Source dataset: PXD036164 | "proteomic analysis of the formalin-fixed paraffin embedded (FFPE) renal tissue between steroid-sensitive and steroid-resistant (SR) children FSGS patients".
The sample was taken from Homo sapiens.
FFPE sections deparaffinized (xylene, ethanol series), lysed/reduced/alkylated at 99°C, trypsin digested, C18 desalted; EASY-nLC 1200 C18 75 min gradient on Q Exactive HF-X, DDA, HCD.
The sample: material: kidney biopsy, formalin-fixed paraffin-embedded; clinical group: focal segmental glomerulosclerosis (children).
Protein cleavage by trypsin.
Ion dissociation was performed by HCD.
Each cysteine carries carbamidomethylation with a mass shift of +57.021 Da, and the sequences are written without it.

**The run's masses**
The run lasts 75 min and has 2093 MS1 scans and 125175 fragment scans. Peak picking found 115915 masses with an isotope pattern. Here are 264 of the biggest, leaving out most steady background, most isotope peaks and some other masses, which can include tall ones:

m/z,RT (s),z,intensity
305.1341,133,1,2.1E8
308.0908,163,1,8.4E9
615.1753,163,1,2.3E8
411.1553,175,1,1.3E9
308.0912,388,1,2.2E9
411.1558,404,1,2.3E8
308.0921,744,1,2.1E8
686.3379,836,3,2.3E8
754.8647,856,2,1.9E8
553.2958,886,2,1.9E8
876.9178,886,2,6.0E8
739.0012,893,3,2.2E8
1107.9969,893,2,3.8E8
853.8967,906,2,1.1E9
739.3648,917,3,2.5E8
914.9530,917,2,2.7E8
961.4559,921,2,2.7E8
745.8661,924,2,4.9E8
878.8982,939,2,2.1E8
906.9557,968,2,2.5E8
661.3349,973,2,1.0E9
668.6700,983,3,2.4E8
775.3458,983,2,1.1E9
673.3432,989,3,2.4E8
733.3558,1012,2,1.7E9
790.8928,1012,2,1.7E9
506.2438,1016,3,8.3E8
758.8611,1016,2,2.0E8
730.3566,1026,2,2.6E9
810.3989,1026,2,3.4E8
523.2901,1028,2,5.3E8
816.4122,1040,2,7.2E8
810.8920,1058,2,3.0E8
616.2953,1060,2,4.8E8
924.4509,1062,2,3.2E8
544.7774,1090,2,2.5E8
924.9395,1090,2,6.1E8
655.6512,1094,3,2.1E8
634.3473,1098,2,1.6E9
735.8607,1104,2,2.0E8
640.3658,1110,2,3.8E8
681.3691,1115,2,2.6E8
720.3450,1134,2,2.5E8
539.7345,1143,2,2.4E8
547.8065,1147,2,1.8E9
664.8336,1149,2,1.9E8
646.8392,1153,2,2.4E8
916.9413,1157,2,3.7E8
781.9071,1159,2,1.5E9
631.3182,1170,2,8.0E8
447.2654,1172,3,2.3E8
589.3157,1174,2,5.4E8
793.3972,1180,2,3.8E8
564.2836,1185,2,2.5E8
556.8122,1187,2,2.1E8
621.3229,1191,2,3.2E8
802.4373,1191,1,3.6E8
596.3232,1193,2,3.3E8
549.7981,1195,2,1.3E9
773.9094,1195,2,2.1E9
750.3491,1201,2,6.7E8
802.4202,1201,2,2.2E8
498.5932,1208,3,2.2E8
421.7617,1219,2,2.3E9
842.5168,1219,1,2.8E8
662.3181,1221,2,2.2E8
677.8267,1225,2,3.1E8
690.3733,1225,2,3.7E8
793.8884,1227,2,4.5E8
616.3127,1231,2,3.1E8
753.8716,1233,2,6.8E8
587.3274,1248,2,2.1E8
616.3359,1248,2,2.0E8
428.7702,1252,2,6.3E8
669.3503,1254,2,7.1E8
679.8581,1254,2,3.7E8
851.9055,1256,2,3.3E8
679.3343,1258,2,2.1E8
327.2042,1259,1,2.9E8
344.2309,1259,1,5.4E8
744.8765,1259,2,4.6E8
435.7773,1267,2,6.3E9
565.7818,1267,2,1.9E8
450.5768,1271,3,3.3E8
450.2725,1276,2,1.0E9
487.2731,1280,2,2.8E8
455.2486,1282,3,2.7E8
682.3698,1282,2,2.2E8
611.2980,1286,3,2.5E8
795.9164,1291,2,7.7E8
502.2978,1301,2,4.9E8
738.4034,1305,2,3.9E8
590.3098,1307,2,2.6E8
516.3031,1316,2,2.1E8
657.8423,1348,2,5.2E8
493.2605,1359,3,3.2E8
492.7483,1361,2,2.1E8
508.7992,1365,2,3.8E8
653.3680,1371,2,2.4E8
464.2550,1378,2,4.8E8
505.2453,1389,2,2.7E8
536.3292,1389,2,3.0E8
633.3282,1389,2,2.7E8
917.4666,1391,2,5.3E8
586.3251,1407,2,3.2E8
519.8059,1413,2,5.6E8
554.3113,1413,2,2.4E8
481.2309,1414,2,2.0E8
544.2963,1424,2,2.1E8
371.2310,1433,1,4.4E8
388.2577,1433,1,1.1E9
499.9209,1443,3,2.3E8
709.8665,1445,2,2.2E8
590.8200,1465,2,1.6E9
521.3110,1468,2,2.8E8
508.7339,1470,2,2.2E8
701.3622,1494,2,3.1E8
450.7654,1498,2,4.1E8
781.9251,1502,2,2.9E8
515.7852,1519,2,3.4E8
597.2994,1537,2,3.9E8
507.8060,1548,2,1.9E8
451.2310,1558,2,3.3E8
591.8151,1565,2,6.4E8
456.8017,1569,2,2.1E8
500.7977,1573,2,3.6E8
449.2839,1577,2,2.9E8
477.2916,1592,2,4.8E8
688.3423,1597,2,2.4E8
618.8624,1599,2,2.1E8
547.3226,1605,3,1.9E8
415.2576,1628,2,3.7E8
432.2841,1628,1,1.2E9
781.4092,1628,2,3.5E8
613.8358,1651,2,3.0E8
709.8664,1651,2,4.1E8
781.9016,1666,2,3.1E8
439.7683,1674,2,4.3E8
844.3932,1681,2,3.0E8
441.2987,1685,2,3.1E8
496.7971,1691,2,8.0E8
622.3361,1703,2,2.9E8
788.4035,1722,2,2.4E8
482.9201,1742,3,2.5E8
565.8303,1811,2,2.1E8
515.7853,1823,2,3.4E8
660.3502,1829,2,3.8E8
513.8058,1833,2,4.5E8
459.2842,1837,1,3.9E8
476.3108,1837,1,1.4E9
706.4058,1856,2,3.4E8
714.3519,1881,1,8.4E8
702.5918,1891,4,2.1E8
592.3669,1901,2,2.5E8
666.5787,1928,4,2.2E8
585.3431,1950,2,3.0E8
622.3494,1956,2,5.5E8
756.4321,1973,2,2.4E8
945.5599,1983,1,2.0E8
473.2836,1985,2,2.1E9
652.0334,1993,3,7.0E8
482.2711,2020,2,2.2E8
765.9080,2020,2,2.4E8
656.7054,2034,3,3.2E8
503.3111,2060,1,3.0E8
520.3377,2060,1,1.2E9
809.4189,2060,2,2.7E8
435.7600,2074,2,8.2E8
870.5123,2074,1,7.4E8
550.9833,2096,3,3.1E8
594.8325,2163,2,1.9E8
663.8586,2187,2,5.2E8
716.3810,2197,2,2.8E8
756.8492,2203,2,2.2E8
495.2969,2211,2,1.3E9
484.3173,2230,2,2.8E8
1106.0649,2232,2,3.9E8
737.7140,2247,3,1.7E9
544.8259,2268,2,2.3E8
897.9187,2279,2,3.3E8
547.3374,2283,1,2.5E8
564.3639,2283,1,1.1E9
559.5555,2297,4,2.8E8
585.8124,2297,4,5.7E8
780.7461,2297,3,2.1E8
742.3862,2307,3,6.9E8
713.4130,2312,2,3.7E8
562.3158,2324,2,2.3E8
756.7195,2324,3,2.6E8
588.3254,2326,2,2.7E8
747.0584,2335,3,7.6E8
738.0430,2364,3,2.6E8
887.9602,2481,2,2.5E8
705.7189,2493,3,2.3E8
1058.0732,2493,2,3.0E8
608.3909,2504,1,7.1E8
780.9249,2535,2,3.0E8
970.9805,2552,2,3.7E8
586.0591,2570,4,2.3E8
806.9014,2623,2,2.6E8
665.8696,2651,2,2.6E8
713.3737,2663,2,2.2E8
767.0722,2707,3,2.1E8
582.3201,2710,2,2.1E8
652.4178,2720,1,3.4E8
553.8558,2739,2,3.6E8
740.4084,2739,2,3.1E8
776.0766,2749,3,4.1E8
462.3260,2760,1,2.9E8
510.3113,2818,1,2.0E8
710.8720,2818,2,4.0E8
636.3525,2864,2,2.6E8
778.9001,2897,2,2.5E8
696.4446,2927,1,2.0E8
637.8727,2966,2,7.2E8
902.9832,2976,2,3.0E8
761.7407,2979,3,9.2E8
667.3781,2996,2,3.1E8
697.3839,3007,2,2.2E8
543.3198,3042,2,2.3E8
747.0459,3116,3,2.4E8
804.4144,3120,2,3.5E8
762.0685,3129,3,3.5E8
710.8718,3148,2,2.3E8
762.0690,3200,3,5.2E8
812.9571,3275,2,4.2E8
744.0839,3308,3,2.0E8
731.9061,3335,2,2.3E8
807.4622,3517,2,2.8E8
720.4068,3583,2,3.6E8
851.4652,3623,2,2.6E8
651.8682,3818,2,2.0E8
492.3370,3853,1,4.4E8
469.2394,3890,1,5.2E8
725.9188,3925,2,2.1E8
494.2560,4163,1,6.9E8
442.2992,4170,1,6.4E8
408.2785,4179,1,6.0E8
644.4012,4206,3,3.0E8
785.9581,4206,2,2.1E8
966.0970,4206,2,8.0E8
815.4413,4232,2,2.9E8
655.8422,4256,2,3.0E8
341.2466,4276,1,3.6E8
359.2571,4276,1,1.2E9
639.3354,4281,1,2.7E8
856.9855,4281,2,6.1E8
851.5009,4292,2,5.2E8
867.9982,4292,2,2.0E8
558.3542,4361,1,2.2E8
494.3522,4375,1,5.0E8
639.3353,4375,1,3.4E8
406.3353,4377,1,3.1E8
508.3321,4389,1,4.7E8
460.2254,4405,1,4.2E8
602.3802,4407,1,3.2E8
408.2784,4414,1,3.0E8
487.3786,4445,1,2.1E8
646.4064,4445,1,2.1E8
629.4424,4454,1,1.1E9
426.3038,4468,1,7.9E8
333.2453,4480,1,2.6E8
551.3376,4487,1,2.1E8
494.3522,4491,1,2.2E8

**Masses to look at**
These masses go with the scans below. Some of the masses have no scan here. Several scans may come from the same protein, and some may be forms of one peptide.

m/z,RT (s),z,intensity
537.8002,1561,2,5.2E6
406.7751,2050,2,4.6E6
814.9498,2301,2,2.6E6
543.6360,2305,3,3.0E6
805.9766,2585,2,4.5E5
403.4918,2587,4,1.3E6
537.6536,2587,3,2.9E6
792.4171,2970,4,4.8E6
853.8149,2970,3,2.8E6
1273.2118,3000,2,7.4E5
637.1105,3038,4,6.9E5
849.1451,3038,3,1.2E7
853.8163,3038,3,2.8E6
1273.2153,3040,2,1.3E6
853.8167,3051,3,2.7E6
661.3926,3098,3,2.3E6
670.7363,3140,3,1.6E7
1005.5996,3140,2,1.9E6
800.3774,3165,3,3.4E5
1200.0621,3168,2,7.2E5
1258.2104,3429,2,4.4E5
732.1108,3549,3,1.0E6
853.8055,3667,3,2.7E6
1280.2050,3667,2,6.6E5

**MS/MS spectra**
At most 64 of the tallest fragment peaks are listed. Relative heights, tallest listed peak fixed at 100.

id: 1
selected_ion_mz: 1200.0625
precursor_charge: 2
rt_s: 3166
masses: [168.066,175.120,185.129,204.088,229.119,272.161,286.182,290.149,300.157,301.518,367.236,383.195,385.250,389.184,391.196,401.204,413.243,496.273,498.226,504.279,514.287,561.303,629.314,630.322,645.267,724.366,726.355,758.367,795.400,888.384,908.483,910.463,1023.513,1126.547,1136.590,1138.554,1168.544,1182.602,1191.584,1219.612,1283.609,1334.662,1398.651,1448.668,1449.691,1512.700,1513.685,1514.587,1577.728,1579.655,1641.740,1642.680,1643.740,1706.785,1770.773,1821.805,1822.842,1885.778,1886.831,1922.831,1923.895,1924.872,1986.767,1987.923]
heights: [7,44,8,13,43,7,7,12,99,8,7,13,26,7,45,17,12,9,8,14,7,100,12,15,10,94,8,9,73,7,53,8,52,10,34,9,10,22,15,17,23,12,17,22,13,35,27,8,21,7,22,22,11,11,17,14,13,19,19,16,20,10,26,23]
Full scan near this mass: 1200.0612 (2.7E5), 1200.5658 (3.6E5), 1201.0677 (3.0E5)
Interpretation: LDAITDEENDM[Oxidation]LDLAYGLTDR (0.99)
Source protein: Adrenodoxin, mitochondrial (FDX1, P10109)
Interpreted peaks: 175.120 y1 | 290.149 y2 | 391.196 y3 | 504.279 y4 | 561.303 y5 | 724.366 y6 | 795.400 y7 | 908.483 y8 | 1023.513 y9 | 1136.590 y10 | 1283.609 y11 | 1398.651 y12 | 1512.700 y13 | 1641.740 y14 | 1770.773 y15 | 1885.778 y16 | 229.119 b2 | 300.157 b3 | 413.243 b4 | 514.287 b5 | 629.314 b6 | 758.367 b7 | 1334.662 y12-CH4SO | 1706.785 y15-CH4SO | 496.273 b5-H2O | 1821.805 b16-NH3 | 272.161 a3 | 185.129 AI internal | 401.204 DAIT internal

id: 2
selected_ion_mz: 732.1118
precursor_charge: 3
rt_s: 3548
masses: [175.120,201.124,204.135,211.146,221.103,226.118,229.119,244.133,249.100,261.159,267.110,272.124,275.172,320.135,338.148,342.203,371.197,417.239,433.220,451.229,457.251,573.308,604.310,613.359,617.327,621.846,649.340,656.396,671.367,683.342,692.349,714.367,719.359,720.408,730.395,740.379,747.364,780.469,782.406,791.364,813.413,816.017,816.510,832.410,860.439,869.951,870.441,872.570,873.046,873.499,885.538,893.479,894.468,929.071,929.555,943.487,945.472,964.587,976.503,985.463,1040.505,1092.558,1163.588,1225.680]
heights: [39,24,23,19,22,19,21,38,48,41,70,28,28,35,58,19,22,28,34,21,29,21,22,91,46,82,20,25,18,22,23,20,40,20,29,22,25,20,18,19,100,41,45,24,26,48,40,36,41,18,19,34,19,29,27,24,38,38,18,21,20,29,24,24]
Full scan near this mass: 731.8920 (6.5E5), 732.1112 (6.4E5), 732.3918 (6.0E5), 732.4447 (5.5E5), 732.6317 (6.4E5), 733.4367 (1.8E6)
Interpretation: EHALLAYTLGVK[Dimethyl]QLIVGVNK (0.35)
Source protein: Elongation factor 1-alpha 1 (EEF1A1, P68104) (or a close relative), if the peptide is right
Interpreted peaks: 261.159 y2 | 417.239 y4 | 780.469 y14^2 | 929.071 y17^2 | 964.587 y18^2 | 267.110 b2 | 338.148 b3 | 451.229 b4 | 226.118 b4^2 | 244.133 y2-NH3 | 249.100 b2-H2O | 320.135 b3-H2O | 433.220 b4-H2O

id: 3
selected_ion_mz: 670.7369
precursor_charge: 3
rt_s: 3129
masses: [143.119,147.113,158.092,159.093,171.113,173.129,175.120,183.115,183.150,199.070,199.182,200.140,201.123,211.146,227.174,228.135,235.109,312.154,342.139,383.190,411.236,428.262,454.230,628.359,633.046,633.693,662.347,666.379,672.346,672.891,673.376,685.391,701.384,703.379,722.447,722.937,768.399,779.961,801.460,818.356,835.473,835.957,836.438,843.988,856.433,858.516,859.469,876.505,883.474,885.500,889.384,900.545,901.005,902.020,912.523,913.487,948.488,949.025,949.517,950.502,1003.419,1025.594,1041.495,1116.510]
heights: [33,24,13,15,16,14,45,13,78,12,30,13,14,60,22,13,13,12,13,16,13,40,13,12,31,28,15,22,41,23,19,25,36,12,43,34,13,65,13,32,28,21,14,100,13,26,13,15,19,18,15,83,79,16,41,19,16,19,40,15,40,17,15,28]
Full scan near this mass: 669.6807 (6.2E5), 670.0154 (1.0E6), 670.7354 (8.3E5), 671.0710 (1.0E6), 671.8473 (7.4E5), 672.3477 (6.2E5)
Interpretation: LPLQDVYK[Dimethyl]IGGIGTVPVGR (0.85)
Source protein: Elongation factor 1-alpha 1 (EEF1A1, P68104) (or a close relative)
Interpreted peaks: 175.120 y1 | 428.262 y4 | 685.391 y7 | 912.523 y10 | 1025.594 y11 | 672.891 y13^2 | 722.447 y14^2 | 779.961 y15^2 | 843.988 y16^2 | 211.146 b2 | 666.379 b6 | 158.092 y1-NH3 | 411.236 y4-NH3 | 835.473 y16-NH3^2 | 183.150 a2 | 228.135 IGG internal | 454.230 PLQD internal

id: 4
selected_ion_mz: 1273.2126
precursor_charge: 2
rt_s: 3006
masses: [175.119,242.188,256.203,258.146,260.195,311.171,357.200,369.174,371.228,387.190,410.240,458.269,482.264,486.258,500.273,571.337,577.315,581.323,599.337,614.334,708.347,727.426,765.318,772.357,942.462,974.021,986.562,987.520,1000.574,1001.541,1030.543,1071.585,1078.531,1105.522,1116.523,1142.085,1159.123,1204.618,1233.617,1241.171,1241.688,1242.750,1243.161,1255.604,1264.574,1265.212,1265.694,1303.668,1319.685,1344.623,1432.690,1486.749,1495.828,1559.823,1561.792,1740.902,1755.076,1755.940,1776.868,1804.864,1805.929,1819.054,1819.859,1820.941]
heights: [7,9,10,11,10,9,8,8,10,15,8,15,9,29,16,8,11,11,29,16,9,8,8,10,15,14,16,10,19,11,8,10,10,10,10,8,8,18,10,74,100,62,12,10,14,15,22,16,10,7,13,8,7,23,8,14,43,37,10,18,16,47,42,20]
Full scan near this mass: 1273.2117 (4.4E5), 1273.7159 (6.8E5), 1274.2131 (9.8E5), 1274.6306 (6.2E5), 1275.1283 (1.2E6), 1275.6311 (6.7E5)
Interpretation: none found

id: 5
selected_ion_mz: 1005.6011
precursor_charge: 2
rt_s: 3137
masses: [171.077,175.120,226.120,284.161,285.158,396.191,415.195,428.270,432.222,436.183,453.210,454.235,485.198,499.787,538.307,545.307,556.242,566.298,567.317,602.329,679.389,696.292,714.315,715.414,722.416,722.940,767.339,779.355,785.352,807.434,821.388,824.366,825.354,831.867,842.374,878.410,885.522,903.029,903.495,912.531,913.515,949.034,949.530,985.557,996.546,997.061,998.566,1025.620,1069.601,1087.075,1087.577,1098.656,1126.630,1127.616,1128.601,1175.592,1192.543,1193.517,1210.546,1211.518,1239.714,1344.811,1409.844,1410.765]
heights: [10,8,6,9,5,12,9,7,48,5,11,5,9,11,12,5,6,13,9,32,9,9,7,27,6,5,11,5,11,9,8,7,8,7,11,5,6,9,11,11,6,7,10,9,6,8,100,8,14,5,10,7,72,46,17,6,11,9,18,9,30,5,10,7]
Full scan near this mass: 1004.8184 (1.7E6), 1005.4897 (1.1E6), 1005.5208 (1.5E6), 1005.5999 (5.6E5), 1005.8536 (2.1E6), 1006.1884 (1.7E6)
Interpretation: LPLQDVYK[Dimethyl]IGGIGTVPVGR (0.40)
Source protein: Elongation factor 1-alpha 1 (EEF1A1, P68104) (or a close relative), if the peptide is right
Interpreted peaks: 175.120 y1 | 428.270 y4 | 912.531 y10 | 1025.620 y11 | 1344.811 y13 | 949.034 y18^2 | 567.317 b5 | 985.557 b8 | 1098.656 b9 | 997.061 parent-NH3^2 | 949.530 y18^2 M+1

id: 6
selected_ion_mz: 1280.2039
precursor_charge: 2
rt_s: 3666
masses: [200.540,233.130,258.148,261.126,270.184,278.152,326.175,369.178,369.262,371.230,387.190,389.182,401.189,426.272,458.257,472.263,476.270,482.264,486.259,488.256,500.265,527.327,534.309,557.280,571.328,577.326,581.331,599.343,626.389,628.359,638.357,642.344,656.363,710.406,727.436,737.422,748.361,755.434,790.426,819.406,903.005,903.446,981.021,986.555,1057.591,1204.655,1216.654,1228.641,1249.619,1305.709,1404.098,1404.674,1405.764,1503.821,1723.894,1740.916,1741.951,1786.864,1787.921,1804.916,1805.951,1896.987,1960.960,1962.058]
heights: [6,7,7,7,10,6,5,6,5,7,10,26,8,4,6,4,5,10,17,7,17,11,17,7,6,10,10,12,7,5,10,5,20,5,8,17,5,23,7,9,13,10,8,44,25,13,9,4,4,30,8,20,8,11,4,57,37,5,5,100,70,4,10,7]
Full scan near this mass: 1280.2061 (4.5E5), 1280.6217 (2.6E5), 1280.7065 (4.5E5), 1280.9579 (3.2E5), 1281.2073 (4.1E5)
Interpretation: VETGVLK[Formyl]P[Oxidation]GMVVTFAPVNVTTEVK (0.60) or VETGVLK[Formyl]PGM[Oxidation]VVTFAPVNVTTEVK (0.25)
The doubt is over which residue is modified.
Source protein: Elongation factor 1-alpha 1 (EEF1A1, P68104) (or a close relative)
Interpreted peaks for the leading candidate: 476.270 y4 | 577.326 y5 | 790.426 y7 | 986.555 y9 | 1057.591 y10 | 1204.655 y11 | 1305.709 y12 | 1503.821 y14 | 1804.916 y17 | 981.021 y18^2 | 387.190 b4 | 486.259 b5 | 599.343 b6 | 755.434 b7 | 458.257 y4-H2O | 1787.921 y17-NH3 | 369.178 b4-H2O | 581.331 b6-H2O | 737.422 b7-H2O | 727.436 a7 | 258.148 TGV internal | 270.184 LK[Formyl] internal | 371.230 TGVL internal | 401.189 P[Oxidation]GMV internal | 426.272 GVLK[Formyl] internal

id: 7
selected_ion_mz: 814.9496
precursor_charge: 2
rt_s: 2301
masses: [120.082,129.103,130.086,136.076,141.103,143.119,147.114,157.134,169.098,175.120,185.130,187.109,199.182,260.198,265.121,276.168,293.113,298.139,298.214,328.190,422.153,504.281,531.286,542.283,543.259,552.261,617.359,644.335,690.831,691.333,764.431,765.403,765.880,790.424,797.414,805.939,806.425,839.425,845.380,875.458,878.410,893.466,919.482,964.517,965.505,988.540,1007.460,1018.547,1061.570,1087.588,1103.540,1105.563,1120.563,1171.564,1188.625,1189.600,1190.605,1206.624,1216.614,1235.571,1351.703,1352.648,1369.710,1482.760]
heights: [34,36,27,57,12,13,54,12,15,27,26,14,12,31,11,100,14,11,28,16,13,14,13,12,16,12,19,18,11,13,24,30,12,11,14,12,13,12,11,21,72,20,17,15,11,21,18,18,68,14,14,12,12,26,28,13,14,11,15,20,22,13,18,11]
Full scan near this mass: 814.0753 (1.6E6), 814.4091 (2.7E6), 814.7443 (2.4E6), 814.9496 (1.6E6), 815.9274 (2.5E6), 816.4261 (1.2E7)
Interpretation: YEEIVK[Dimethyl]EVSTYIK (0.85)
Source protein: Elongation factor 1-alpha 1 (EEF1A1, P68104) (or a close relative)
Interpreted peaks: 147.114 y1 | 260.198 y2 | 293.113 b2 | 422.153 b3 | 790.424 b6 | 919.482 b7 | 1018.547 b8 | 1105.563 b9 | 1206.624 b10 | 1369.710 b11 | 1482.760 b12 | 129.103 y1-H2O | 130.086 y1-NH3 | 1087.588 b9-H2O | 1188.625 b10-H2O | 1189.600 b10-NH3 | 1351.703 b11-H2O | 1352.648 b11-NH3 | 265.121 a2 | 805.939 parent-H2O^2 | 806.425 parent-NH3^2 | 136.076 Y immonium | 1190.605 b10-NH3 M+1

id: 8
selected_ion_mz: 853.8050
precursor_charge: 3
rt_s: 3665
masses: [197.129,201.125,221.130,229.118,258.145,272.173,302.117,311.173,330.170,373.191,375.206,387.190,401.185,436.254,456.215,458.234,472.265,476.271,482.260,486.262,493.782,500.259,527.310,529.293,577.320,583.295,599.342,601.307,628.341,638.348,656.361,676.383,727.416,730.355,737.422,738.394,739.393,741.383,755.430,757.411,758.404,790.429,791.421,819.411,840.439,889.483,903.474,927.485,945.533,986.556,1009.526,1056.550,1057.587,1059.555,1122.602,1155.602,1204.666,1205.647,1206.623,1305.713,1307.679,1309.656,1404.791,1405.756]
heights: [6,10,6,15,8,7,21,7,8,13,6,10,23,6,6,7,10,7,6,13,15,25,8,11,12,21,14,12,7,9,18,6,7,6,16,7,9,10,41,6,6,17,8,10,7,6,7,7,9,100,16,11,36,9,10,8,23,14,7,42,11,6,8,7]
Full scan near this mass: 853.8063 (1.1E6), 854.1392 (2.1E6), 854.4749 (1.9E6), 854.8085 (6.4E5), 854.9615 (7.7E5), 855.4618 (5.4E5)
Interpretation: VETGVLK[Formyl]P[Oxidation]GMVVTFAPVNVTTEVK (0.75) or VETGVLK[Formyl]PGM[Oxidation]VVTFAPVNVTTEVK (0.15)
The doubt is over which residue is modified.
Source protein: Elongation factor 1-alpha 1 (EEF1A1, P68104) (or a close relative)
Interpreted peaks for the leading candidate: 476.271 y4 | 577.320 y5 | 676.383 y6 | 790.429 y7 | 889.483 y8 | 986.556 y9 | 493.782 y9^2 | 1057.587 y10 | 529.293 y10^2 | 1204.666 y11 | 1305.713 y12 | 1404.791 y13 | 229.118 b2 | 330.170 b3 | 387.190 b4 | 486.262 b5 | 599.342 b6 | 755.430 b7 | 1056.550 b10 | 1155.602 b11 | 436.254 y8-H2O^2 | 737.422 b7-H2O | 738.394 b7-NH3 | 201.125 a2 | 197.129 PV internal | 258.145 TGV internal | 302.117 P[Oxidation]GM internal | 311.173 PVN internal | 401.185 P[Oxidation]GMV internal | 500.259 P[Oxidation]GMVV internal | 601.307 P[Oxidation]GMVVT internal

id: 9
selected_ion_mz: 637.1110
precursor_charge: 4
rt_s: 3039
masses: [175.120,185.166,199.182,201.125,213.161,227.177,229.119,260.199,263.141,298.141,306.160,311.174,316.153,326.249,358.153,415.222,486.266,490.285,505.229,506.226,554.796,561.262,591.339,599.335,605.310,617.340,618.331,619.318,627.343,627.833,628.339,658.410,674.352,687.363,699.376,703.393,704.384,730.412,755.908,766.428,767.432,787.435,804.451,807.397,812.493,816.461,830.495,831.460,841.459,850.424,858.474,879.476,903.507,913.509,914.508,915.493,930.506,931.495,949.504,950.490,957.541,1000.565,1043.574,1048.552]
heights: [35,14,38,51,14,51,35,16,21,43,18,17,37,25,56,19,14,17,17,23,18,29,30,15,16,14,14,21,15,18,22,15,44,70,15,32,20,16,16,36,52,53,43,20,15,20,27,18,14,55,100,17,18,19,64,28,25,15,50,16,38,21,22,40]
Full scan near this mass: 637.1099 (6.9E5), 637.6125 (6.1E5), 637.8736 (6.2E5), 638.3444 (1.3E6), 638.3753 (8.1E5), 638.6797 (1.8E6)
Interpretation: VETGVLKP[Oxidation]GMVVTFAPVNVTTE[Methyl]VK (0.20) or VETGVLKPGM[Oxidation]VVTFAPVNVTTEVK[Methyl] (0.10) or VETGVLKPGM[Oxidation]VVTFAPVNVTTE[Methyl]VK (0.10)
The doubt is over which residue is modified.
Source protein: Elongation factor 1-alpha 1 (EEF1A1, P68104) (or a close relative), if the peptide is right
Interpreted peaks for the leading candidate: 490.285 y4 | 591.339 y5 | 804.451 y7 | 903.507 y8 | 1000.565 y9 | 229.119 b2 | 486.266 b5 | 599.335 b6 | 787.435 y7-NH3 | 201.125 a2

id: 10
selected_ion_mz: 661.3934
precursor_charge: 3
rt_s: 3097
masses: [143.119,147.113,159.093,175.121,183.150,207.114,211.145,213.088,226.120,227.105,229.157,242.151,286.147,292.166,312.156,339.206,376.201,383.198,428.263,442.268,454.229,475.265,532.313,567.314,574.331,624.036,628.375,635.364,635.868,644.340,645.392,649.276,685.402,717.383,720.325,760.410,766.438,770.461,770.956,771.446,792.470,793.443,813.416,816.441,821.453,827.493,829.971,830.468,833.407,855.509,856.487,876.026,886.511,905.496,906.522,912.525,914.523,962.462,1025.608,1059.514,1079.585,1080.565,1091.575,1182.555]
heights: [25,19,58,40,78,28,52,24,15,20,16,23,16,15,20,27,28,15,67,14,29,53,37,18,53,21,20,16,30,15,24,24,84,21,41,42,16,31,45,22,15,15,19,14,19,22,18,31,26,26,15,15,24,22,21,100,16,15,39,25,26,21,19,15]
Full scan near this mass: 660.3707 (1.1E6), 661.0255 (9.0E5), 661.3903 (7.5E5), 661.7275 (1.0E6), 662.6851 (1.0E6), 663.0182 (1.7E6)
Compared with scan 3, this peptide measures about 28.03 Da lighter. Recurring here: that scan's b2, y1, y4, y7, y10 and y11. Moved by the same mass, divided by the ion's charge: that scan's y16^2 to 829.971.
Interpretation: LPLQDVYKIGGIGTVPVGR (0.99)
Source protein: Elongation factor 1-alpha 1 (EEF1A1, P68104) (or a close relative)
Interpreted peaks: 175.121 y1 | 428.263 y4 | 628.375 y6 | 685.402 y7 | 855.509 y9 | 912.525 y10 | 1025.608 y11 | 829.971 y16^2 | 886.511 y17^2 | 211.145 b2 | 567.314 b5 | 821.453 y16-NH3^2 | 183.150 a2 | 339.206 PLQ internal | 454.229 PLQD internal | 830.468 y16^2 M+1

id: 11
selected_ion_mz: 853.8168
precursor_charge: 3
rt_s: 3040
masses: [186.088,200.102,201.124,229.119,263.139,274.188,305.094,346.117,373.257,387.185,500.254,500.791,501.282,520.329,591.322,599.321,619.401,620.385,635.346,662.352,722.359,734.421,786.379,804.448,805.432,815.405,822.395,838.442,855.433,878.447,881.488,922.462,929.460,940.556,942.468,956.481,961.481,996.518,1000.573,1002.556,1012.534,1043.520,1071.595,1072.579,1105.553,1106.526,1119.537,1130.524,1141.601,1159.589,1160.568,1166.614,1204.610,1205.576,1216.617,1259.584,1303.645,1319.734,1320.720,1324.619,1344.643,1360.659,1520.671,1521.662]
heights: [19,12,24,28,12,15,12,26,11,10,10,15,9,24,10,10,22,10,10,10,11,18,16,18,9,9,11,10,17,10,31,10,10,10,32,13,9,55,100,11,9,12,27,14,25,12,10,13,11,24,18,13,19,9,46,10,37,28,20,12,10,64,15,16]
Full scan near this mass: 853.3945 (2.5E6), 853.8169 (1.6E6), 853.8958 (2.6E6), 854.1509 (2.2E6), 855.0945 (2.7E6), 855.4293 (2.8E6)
Interpretation: VETGVLK[Methyl]P[Oxidation]GMVVTFAPVNVTTE[Methyl]VK (0.25) or VETGVLK[Methyl]PGM[Oxidation]VVTFAPVNVTTE[Methyl]VK (0.10)
The doubt is over which residue is modified.
Source protein: Elongation factor 1-alpha 1 (EEF1A1, P68104) (or a close relative), if the peptide is right
Interpreted peaks for the leading candidate: 804.448 y7 | 1000.573 y9 | 500.791 y9^2 | 1071.595 y10 | 1319.734 y12 | 229.119 b2 | 387.185 b4 | 201.124 a2 | 500.254 P[Oxidation]GMVV internal

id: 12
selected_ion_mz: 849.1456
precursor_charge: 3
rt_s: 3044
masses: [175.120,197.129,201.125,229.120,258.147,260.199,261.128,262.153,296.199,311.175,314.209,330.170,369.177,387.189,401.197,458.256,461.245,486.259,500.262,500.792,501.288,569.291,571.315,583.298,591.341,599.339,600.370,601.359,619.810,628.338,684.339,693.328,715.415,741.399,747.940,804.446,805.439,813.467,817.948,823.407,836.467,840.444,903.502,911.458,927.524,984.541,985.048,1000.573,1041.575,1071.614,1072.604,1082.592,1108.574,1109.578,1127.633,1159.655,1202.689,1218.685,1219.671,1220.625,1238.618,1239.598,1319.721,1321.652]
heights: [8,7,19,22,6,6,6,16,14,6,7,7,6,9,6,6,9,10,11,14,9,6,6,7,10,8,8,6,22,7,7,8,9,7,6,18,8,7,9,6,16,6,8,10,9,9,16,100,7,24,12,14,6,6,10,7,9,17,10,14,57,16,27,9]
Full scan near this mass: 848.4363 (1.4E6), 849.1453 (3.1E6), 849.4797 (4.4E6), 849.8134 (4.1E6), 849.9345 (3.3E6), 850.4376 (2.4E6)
Interpretation: VETGVLKPGM[Oxidation]VVTFAPVNVTTEVK[Methyl] (0.45) or VETGVLKP[Oxidation]GMVVTFAPVNVTTE[Methyl]VK (0.30) or VETGVLKPGM[Oxidation]VVTFAPVNVTTE[Methyl]VK (0.10)
The doubt is over which residue is modified.
Source protein: Elongation factor 1-alpha 1 (EEF1A1, P68104) (or a close relative)
Interpreted peaks for the leading candidate: 260.199 y2 | 591.341 y5 | 804.446 y7 | 1000.573 y9 | 500.792 y9^2 | 1071.614 y10 | 1218.685 y11 | 1319.721 y12 | 229.120 b2 | 330.170 b3 | 387.189 b4 | 486.259 b5 | 599.339 b6 | 1127.633 b11 | 369.177 b4-H2O | 201.125 a2 | 197.129 PV internal | 258.147 TGV internal | 311.175 PVN internal

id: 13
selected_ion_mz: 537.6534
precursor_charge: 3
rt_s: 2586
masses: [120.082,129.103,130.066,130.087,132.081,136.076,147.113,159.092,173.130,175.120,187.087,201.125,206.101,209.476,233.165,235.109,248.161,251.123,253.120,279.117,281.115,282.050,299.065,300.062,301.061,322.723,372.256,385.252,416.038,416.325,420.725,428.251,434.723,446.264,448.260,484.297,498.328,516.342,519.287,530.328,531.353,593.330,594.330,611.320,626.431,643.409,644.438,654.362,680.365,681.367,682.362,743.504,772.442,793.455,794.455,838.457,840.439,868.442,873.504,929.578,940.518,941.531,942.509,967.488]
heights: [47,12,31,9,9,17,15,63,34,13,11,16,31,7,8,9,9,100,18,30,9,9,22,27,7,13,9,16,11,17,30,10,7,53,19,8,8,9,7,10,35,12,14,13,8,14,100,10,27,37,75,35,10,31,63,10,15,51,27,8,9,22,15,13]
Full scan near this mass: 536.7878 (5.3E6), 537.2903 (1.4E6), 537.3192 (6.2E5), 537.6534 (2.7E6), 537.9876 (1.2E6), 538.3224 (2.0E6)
Interpretation: GSFK[Dimethyl]YAWVLDK[Dimethyl]LK (0.85)
Source protein: Elongation factor 1-alpha 1 (EEF1A1, P68104) (or a close relative)
Interpreted peaks: 147.113 y1 | 416.325 y3 | 531.353 y4 | 644.438 y5 | 322.723 y5^2 | 743.504 y6 | 372.256 y6^2 | 929.578 y7 | 448.260 b4 | 611.320 b5 | 682.362 b6 | 868.442 b7 | 434.723 b7^2 | 129.103 y1-H2O | 130.087 y1-NH3 | 626.431 y5-H2O | 654.362 a6 | 840.439 a7 | 498.328 LDK[Dimethyl]L internal | 120.082 F immonium | 136.076 Y immonium | 159.092 W immonium

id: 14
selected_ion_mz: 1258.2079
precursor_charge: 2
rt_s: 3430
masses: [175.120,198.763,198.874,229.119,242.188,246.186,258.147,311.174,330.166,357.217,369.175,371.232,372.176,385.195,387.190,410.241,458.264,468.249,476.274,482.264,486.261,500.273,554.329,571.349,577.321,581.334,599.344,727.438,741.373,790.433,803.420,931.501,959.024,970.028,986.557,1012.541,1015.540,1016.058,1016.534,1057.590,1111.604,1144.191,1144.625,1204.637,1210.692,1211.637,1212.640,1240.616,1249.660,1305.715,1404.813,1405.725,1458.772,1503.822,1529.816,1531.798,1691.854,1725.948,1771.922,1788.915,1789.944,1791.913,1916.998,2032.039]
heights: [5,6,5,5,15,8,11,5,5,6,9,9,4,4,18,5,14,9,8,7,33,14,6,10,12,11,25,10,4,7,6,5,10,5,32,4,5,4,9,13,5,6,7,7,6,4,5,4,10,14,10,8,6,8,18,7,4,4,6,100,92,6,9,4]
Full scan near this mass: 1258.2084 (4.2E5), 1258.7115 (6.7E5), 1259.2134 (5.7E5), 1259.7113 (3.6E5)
Interpretation: VETGVLKPGMVVTFAPVNVTTEVK (0.99)
Source protein: Elongation factor 1-alpha 1 (EEF1A1, P68104) (or a close relative)
Interpreted peaks: 246.186 y2 | 476.274 y4 | 577.321 y5 | 790.433 y7 | 986.557 y9 | 1057.590 y10 | 1204.637 y11 | 1305.715 y12 | 1503.822 y14 | 959.024 y18^2 | 229.119 b2 | 330.166 b3 | 387.190 b4 | 486.261 b5 | 599.344 b6 | 727.438 b7 | 1012.541 b10 | 1111.604 b11 | 1210.692 b12 | 1529.816 b15 | 1725.948 b17 | 970.028 b19^2 | 357.217 y3-H2O | 458.264 y4-H2O | 1771.922 y17-NH3 | 369.175 b4-H2O | 468.249 b5-H2O | 581.334 b6-H2O | 571.349 a6 | 1249.660 parent-NH3^2 | 242.188 LK internal | 258.147 TGV internal | 311.174 PVN internal | 371.232 TGVL internal | 410.241 PVNV internal

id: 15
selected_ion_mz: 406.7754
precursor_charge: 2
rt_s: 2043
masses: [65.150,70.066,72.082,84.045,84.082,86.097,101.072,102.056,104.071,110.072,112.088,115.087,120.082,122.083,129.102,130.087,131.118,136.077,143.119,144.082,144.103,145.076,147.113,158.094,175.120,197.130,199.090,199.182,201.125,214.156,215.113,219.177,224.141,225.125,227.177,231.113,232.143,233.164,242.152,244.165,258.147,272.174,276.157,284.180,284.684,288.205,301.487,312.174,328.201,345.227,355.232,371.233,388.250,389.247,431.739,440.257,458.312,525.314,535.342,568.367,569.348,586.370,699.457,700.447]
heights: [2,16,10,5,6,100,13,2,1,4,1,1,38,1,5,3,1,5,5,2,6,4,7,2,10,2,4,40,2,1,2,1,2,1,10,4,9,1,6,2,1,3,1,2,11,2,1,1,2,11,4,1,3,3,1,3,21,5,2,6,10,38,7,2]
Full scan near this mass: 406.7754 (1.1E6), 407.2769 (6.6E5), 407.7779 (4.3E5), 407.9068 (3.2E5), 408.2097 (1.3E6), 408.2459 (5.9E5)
Interpretation: LIQLLGR (0.60) or LLQLLGR (0.30)
These differ only by I and L, which have the same mass.
Source protein: Very-long-chain (3R)-3-hydroxyacyl-CoA dehydratase 3 (HACD3, Q9P035) (or a close relative)
Interpreted peaks for the leading candidate: 175.120 y1 | 232.143 y2 | 345.227 y3 | 458.312 y4 | 586.370 y5 | 699.457 y6 | 227.177 b2 | 355.232 b3 | 158.094 y1-NH3 | 215.113 y2-NH3 | 328.201 y3-NH3 | 569.348 y5-NH3 | 199.182 a2 | 214.156 IQ-CO internal | 242.152 IQ internal | 84.045 Q-NH3 immonium | 86.097 L/I immonium | 101.072 Q immonium | 112.088 R-NH3 immonium

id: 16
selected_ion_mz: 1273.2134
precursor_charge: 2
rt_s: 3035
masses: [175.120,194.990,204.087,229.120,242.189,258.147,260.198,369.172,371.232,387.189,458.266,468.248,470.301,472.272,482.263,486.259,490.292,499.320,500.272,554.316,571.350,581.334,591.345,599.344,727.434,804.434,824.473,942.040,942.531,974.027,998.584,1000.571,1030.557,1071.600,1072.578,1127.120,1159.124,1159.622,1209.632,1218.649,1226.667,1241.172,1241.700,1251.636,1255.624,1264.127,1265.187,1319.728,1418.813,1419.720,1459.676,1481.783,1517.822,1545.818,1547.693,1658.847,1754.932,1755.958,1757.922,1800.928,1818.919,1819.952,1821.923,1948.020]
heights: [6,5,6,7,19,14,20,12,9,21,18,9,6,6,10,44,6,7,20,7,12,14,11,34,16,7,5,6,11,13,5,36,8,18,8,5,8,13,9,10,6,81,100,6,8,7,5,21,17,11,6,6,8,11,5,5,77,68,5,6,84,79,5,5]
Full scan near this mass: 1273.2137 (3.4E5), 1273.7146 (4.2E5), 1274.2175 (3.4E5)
Compared with scan 14, this peptide measures about 30.01 Da heavier. Shared peaks include that scan's b2, b4, b5, b6 and b7. Shifted by that mass, divided by the ion's charge: that scan's y18^2 to 974.027.
Interpretation: VETGVLKPGM[Oxidation]VVTFAPVNVTTEVK[Methyl] (0.75)
Source protein: Elongation factor 1-alpha 1 (EEF1A1, P68104) (or a close relative), if the peptide is right
Interpreted peaks: 260.198 y2 | 490.292 y4 | 591.345 y5 | 804.434 y7 | 1000.571 y9 | 1071.600 y10 | 1218.649 y11 | 1319.728 y12 | 1418.813 y13 | 974.027 y18^2 | 1030.557 y19^2 | 1159.124 y22^2 | 229.120 b2 | 387.189 b4 | 486.259 b5 | 599.344 b6 | 727.434 b7 | 824.473 b8 | 1226.667 b12 | 1545.818 b15 | 242.189 y2-H2O | 371.232 y3-H2O | 472.272 y4-H2O | 1800.928 y17-H2O | 942.040 y18-CH4SO^2 | 998.584 y19-CH4SO^2 | 369.172 b4-H2O | 468.248 b5-H2O | 581.334 b6-H2O | 1209.632 b12-NH3 | 258.147 TGV internal | 1159.622 y22^2 M+1

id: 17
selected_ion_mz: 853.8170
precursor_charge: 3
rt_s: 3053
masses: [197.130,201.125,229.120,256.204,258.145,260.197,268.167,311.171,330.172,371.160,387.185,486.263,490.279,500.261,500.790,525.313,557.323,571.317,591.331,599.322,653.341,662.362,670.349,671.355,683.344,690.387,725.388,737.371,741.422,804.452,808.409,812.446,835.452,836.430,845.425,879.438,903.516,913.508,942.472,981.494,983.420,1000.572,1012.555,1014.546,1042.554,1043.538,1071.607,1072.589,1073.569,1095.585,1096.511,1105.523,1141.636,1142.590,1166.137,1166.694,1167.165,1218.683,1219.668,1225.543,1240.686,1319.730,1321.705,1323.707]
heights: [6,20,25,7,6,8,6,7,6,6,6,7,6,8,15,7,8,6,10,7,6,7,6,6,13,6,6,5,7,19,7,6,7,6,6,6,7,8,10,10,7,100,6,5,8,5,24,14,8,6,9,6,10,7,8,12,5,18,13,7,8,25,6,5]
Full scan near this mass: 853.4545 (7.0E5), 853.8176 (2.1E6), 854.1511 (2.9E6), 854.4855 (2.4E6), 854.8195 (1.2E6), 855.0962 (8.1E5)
Interpretation: VETGVLK[Methyl]P[Oxidation]GMVVTFAPVNVTTE[Methyl]VK (0.45) or VETGVLK[Methyl]PGM[Oxidation]VVTFAPVNVTTEVK[Methyl] (0.35) or VETGVLK[Methyl]PGM[Oxidation]VVTFAPVNVTTE[Methyl]VK (0.10)
The doubt is over which residue is modified.
Source protein: Elongation factor 1-alpha 1 (EEF1A1, P68104) (or a close relative)
Interpreted peaks for the leading candidate: 490.279 y4 | 591.331 y5 | 804.452 y7 | 903.516 y8 | 1000.572 y9 | 500.790 y9^2 | 1071.607 y10 | 1218.683 y11 | 1319.730 y12 | 1166.137 y22^2 | 229.120 b2 | 330.172 b3 | 387.185 b4 | 486.263 b5 | 1042.554 b10 | 1141.636 b11 | 571.317 b11^2 | 1240.686 b12 | 662.362 b13-H2O^2 | 201.125 a2 | 197.130 PV internal | 256.204 LK[Methyl] internal | 258.145 TGV internal | 268.167 APV internal | 311.171 PVN internal

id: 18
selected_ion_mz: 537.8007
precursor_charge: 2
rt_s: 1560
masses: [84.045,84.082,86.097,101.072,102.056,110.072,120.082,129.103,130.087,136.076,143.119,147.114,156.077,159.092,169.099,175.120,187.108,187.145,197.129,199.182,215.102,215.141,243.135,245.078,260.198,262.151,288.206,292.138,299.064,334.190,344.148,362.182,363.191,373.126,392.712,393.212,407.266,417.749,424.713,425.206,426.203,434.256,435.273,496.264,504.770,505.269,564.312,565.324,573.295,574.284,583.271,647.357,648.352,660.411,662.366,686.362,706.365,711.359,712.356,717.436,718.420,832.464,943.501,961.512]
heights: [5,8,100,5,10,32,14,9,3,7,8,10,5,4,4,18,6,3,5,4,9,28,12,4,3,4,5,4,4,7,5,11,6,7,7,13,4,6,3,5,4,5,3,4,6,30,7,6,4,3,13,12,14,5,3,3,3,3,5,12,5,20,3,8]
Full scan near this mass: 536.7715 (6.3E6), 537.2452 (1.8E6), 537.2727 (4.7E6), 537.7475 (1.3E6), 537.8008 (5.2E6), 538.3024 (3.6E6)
Interpretation: LEDGPK[Formyl]FLK (0.90)
Source protein: Elongation factor 1-alpha 1 (EEF1A1, P68104) (or a close relative)
Interpreted peaks: 147.114 y1 | 260.198 y2 | 407.266 y3 | 660.411 y5 | 717.436 y6 | 832.464 y7 | 961.512 y8 | 243.135 b2 | 129.103 y1-H2O | 130.087 y1-NH3 | 943.501 y8-H2O | 215.141 a2 | 426.203 DGPK[Formyl] internal | 84.045 E-H2O immonium | 84.082 K-NH3 immonium | 86.097 L/I immonium | 102.056 E immonium | 120.082 F immonium

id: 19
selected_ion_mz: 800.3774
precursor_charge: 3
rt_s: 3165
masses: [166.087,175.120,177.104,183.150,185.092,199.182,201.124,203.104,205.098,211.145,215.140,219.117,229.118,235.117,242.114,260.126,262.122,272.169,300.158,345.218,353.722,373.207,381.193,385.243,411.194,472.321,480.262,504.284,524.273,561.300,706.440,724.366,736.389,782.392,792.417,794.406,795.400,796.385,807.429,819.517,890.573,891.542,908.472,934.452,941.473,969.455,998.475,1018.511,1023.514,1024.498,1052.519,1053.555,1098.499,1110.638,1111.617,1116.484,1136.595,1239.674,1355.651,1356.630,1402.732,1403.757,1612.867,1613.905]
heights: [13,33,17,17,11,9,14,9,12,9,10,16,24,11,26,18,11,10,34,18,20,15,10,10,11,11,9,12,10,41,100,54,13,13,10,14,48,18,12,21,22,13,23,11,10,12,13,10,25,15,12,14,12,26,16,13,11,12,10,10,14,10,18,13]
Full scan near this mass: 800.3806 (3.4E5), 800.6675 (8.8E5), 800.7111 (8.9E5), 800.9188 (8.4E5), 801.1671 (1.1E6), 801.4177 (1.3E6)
Same neutral mass as scan 1, at another charge and at about the same time. Shared peaks include scan 1's y1, y4, y5, y6, y7, y8, y9 and y10.
Interpretation: LDAITDEENDM[Oxidation]LDLAYGLTDR (0.99)
Source protein: Adrenodoxin, mitochondrial (FDX1, P10109)
Interpreted peaks: 175.120 y1 | 504.284 y4 | 561.300 y5 | 724.366 y6 | 795.400 y7 | 908.472 y8 | 1023.514 y9 | 1136.595 y10 | 229.118 b2 | 300.158 b3 | 1116.484 b10 | 201.124 a2
Probably mixed in: TTGIVM[Oxidation]DSGDGVTHTVPIYEGYALPHAILR (4+), giving 203.104 b2 | 260.126 b3 | 373.207 b4 | 706.440 y6 | 1110.638 y10

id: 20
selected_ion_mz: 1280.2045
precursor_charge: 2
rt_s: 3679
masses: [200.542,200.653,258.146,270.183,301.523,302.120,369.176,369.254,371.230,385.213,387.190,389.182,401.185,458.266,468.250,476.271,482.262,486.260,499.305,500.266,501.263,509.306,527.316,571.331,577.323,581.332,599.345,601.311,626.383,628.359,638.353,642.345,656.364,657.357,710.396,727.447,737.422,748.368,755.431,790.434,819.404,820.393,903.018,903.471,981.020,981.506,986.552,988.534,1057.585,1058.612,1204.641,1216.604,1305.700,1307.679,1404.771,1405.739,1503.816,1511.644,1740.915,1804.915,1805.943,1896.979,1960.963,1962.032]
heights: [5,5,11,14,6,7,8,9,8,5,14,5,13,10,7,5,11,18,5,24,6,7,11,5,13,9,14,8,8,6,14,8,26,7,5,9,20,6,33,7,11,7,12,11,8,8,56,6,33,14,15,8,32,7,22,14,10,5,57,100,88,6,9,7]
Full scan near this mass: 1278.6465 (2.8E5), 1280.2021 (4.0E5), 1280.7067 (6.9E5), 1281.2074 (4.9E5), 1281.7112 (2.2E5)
Relative to scan 14, this peptide measures about 43.99 Da heavier. The peaks in common include that scan's y4, y5, y7, y9, y10, y11, y12 and y14. Shifted by that mass, divided by the ion's charge: scan 14's y18^2 to 981.020.
Interpretation: VETGVLK[Formyl]P[Oxidation]GMVVTFAPVNVTTEVK (0.65) or VETGVLK[Formyl]PGM[Oxidation]VVTFAPVNVTTEVK (0.20)
The doubt is over which residue is modified.
Source protein: Elongation factor 1-alpha 1 (EEF1A1, P68104) (or a close relative)
Interpreted peaks for the leading candidate: 476.271 y4 | 577.323 y5 | 790.434 y7 | 986.552 y9 | 1057.585 y10 | 1204.641 y11 | 1305.700 y12 | 1404.771 y13 | 1503.816 y14 | 981.020 y18^2 | 387.190 b4 | 486.260 b5 | 599.345 b6 | 755.431 b7 | 458.266 y4-H2O | 369.176 b4-H2O | 468.250 b5-H2O | 581.332 b6-H2O | 737.422 b7-H2O | 258.146 TGV internal | 270.183 GVL internal | 371.230 TGVL internal | 401.185 P[Oxidation]GMV internal

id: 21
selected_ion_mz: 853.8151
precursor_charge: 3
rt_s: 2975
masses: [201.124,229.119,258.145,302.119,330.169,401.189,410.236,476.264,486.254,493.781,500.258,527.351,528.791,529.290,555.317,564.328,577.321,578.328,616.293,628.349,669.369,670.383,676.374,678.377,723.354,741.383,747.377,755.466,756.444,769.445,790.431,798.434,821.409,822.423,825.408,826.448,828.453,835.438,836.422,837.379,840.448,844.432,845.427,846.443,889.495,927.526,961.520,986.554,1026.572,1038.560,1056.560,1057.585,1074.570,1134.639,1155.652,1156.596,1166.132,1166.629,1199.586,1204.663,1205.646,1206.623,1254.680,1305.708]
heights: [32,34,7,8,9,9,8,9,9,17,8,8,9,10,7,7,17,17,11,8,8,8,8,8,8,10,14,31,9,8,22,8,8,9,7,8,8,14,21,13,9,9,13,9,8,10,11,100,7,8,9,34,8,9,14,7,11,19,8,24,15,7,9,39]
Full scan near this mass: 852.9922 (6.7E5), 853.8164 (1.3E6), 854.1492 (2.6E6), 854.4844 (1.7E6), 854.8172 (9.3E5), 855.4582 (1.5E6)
Against scan 14, this peptide measures about 44.02 Da heavier. Shared peaks include that scan's b5, y4, y5, y7, y9, y10, y11 and y12. Moved by the same mass: scan 14's b10 to 1056.560, b11 to 1155.652.
Interpretation: VETGVLK[Dimethyl]P[Oxidation]GMVVTFAPVNVTTEVK (0.75) or VETGVLK[Dimethyl]PGM[Oxidation]VVTFAPVNVTTEVK (0.15)
The doubt is over which residue is modified.
Source protein: Elongation factor 1-alpha 1 (EEF1A1, P68104) (or a close relative)
Interpreted peaks for the leading candidate: 476.264 y4 | 577.321 y5 | 676.374 y6 | 790.431 y7 | 889.495 y8 | 986.554 y9 | 493.781 y9^2 | 1057.585 y10 | 529.290 y10^2 | 1204.663 y11 | 1305.708 y12 | 846.443 y16^2 | 1166.132 y22^2 | 229.119 b2 | 330.169 b3 | 486.254 b5 | 755.466 b7 | 1056.560 b10 | 528.791 b10^2 | 1155.652 b11 | 578.328 b11^2 | 678.377 b13^2 | 1038.560 b10-H2O | 669.369 b13-H2O^2 | 201.124 a2 | 258.145 TGV internal | 302.119 P[Oxidation]GM internal | 1166.629 y22^2 M+1

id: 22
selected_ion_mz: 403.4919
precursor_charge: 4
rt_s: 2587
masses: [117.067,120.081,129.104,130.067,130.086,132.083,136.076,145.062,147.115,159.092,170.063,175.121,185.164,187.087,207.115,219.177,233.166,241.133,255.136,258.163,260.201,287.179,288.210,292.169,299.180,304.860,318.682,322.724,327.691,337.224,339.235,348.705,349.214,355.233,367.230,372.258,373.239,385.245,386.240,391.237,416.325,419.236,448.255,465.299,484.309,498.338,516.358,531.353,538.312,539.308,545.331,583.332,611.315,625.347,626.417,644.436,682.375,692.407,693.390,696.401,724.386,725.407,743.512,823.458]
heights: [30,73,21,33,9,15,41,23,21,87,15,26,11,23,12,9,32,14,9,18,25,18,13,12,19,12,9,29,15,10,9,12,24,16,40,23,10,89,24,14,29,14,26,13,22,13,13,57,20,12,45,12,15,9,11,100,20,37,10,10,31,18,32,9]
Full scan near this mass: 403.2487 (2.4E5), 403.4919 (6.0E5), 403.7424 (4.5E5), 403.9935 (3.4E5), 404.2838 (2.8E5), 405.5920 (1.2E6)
The same neutral mass as scan 13, at another charge and at about the same time. Shared peaks include scan 13's b5, y1, y3, y4, y5, y5^2, y6 and y6^2.
Interpretation: GSFK[Dimethyl]YAWVLDK[Dimethyl]LK (0.85)
Source protein: Elongation factor 1-alpha 1 (EEF1A1, P68104) (or a close relative)
Interpreted peaks: 147.115 y1 | 260.201 y2 | 416.325 y3 | 531.353 y4 | 644.436 y5 | 322.724 y5^2 | 743.512 y6 | 372.258 y6^2 | 465.299 y7^2 | 145.062 b2 | 448.255 b4 | 611.315 b5 | 129.104 y1-H2O | 130.086 y1-NH3 | 626.417 y5-H2O | 117.067 a2 | 583.332 a5 | 385.245 LDK[Dimethyl] internal | 391.237 SFK[Dimethyl] internal | 120.081 F immonium | 136.076 Y immonium | 159.092 W immonium

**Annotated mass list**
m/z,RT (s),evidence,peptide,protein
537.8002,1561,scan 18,LEDGPK[Formyl]FLK,EEF1A1 (or a close relative)
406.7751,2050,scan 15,LIQLLGR (I or L uncertain),HACD3 (or a close relative)
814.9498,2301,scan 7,YEEIVK[Dimethyl]EVSTYIK,EEF1A1 (or a close relative)
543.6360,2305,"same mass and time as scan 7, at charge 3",YEEIVK[Dimethyl]EVSTYIK,EEF1A1 (or a close relative)
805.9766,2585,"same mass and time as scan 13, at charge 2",GSFK[Dimethyl]YAWVLDK[Dimethyl]LK,EEF1A1 (or a close relative)
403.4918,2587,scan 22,GSFK[Dimethyl]YAWVLDK[Dimethyl]LK,EEF1A1 (or a close relative)
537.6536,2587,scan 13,GSFK[Dimethyl]YAWVLDK[Dimethyl]LK,EEF1A1 (or a close relative)
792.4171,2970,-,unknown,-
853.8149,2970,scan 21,VETGVLK[Dimethyl]P[Oxidation]GMVVTFAPVNVTTEVK (site uncertain),EEF1A1 (or a close relative)
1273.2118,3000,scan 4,unknown,-
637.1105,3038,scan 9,VETGVLKP[Oxidation]GMVVTFAPVNVTTE[Methyl]VK (only a guess),"EEF1A1 (or a close relative), if the peptide is right"
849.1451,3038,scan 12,VETGVLKPGM[Oxidation]VVTFAPVNVTTEVK[Methyl] (site uncertain),EEF1A1 (or a close relative)
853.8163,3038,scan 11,VETGVLK[Methyl]P[Oxidation]GMVVTFAPVNVTTE[Methyl]VK (only a guess),"EEF1A1 (or a close relative), if the peptide is right"
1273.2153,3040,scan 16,VETGVLKPGM[Oxidation]VVTFAPVNVTTEVK[Methyl] (uncertain),"EEF1A1 (or a close relative), if the peptide is right"
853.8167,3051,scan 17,VETGVLK[Methyl]P[Oxidation]GMVVTFAPVNVTTE[Methyl]VK (site uncertain),EEF1A1 (or a close relative)
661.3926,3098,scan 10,LPLQDVYKIGGIGTVPVGR,EEF1A1 (or a close relative)
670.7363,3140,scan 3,LPLQDVYK[Dimethyl]IGGIGTVPVGR,EEF1A1 (or a close relative)
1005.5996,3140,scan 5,LPLQDVYK[Dimethyl]IGGIGTVPVGR (only a guess),"EEF1A1 (or a close relative), if the peptide is right"
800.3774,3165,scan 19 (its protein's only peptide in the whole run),LDAITDEENDM[Oxidation]LDLAYGLTDR,FDX1 (rests on one peptide)
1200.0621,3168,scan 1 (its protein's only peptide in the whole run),LDAITDEENDM[Oxidation]LDLAYGLTDR,FDX1 (rests on one peptide)
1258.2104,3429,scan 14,VETGVLKPGMVVTFAPVNVTTEVK,EEF1A1 (or a close relative)
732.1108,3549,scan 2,EHALLAYTLGVK[Dimethyl]QLIVGVNK (only a guess),"EEF1A1 (or a close relative), if the peptide is right"
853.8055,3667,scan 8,VETGVLK[Formyl]P[Oxidation]GMVVTFAPVNVTTEVK (site uncertain),EEF1A1 (or a close relative)
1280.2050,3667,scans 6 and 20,VETGVLK[Formyl]P[Oxidation]GMVVTFAPVNVTTEVK (site uncertain),EEF1A1 (or a close relative)

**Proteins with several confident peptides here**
- Scans 3, 6, 7, 8, 10, 12, 13, 14, 17, 18, 20, 21 and 22: 5 peptides of Elongation factor 1-alpha 1 (EEF1A1, P68104). These scans cover residues 52-64, 167-179, 248-290 and 387-395 of its 462 residues. Each could also come from a close relative. Scans 2, 5, 9, 11 and 16 may belong here too.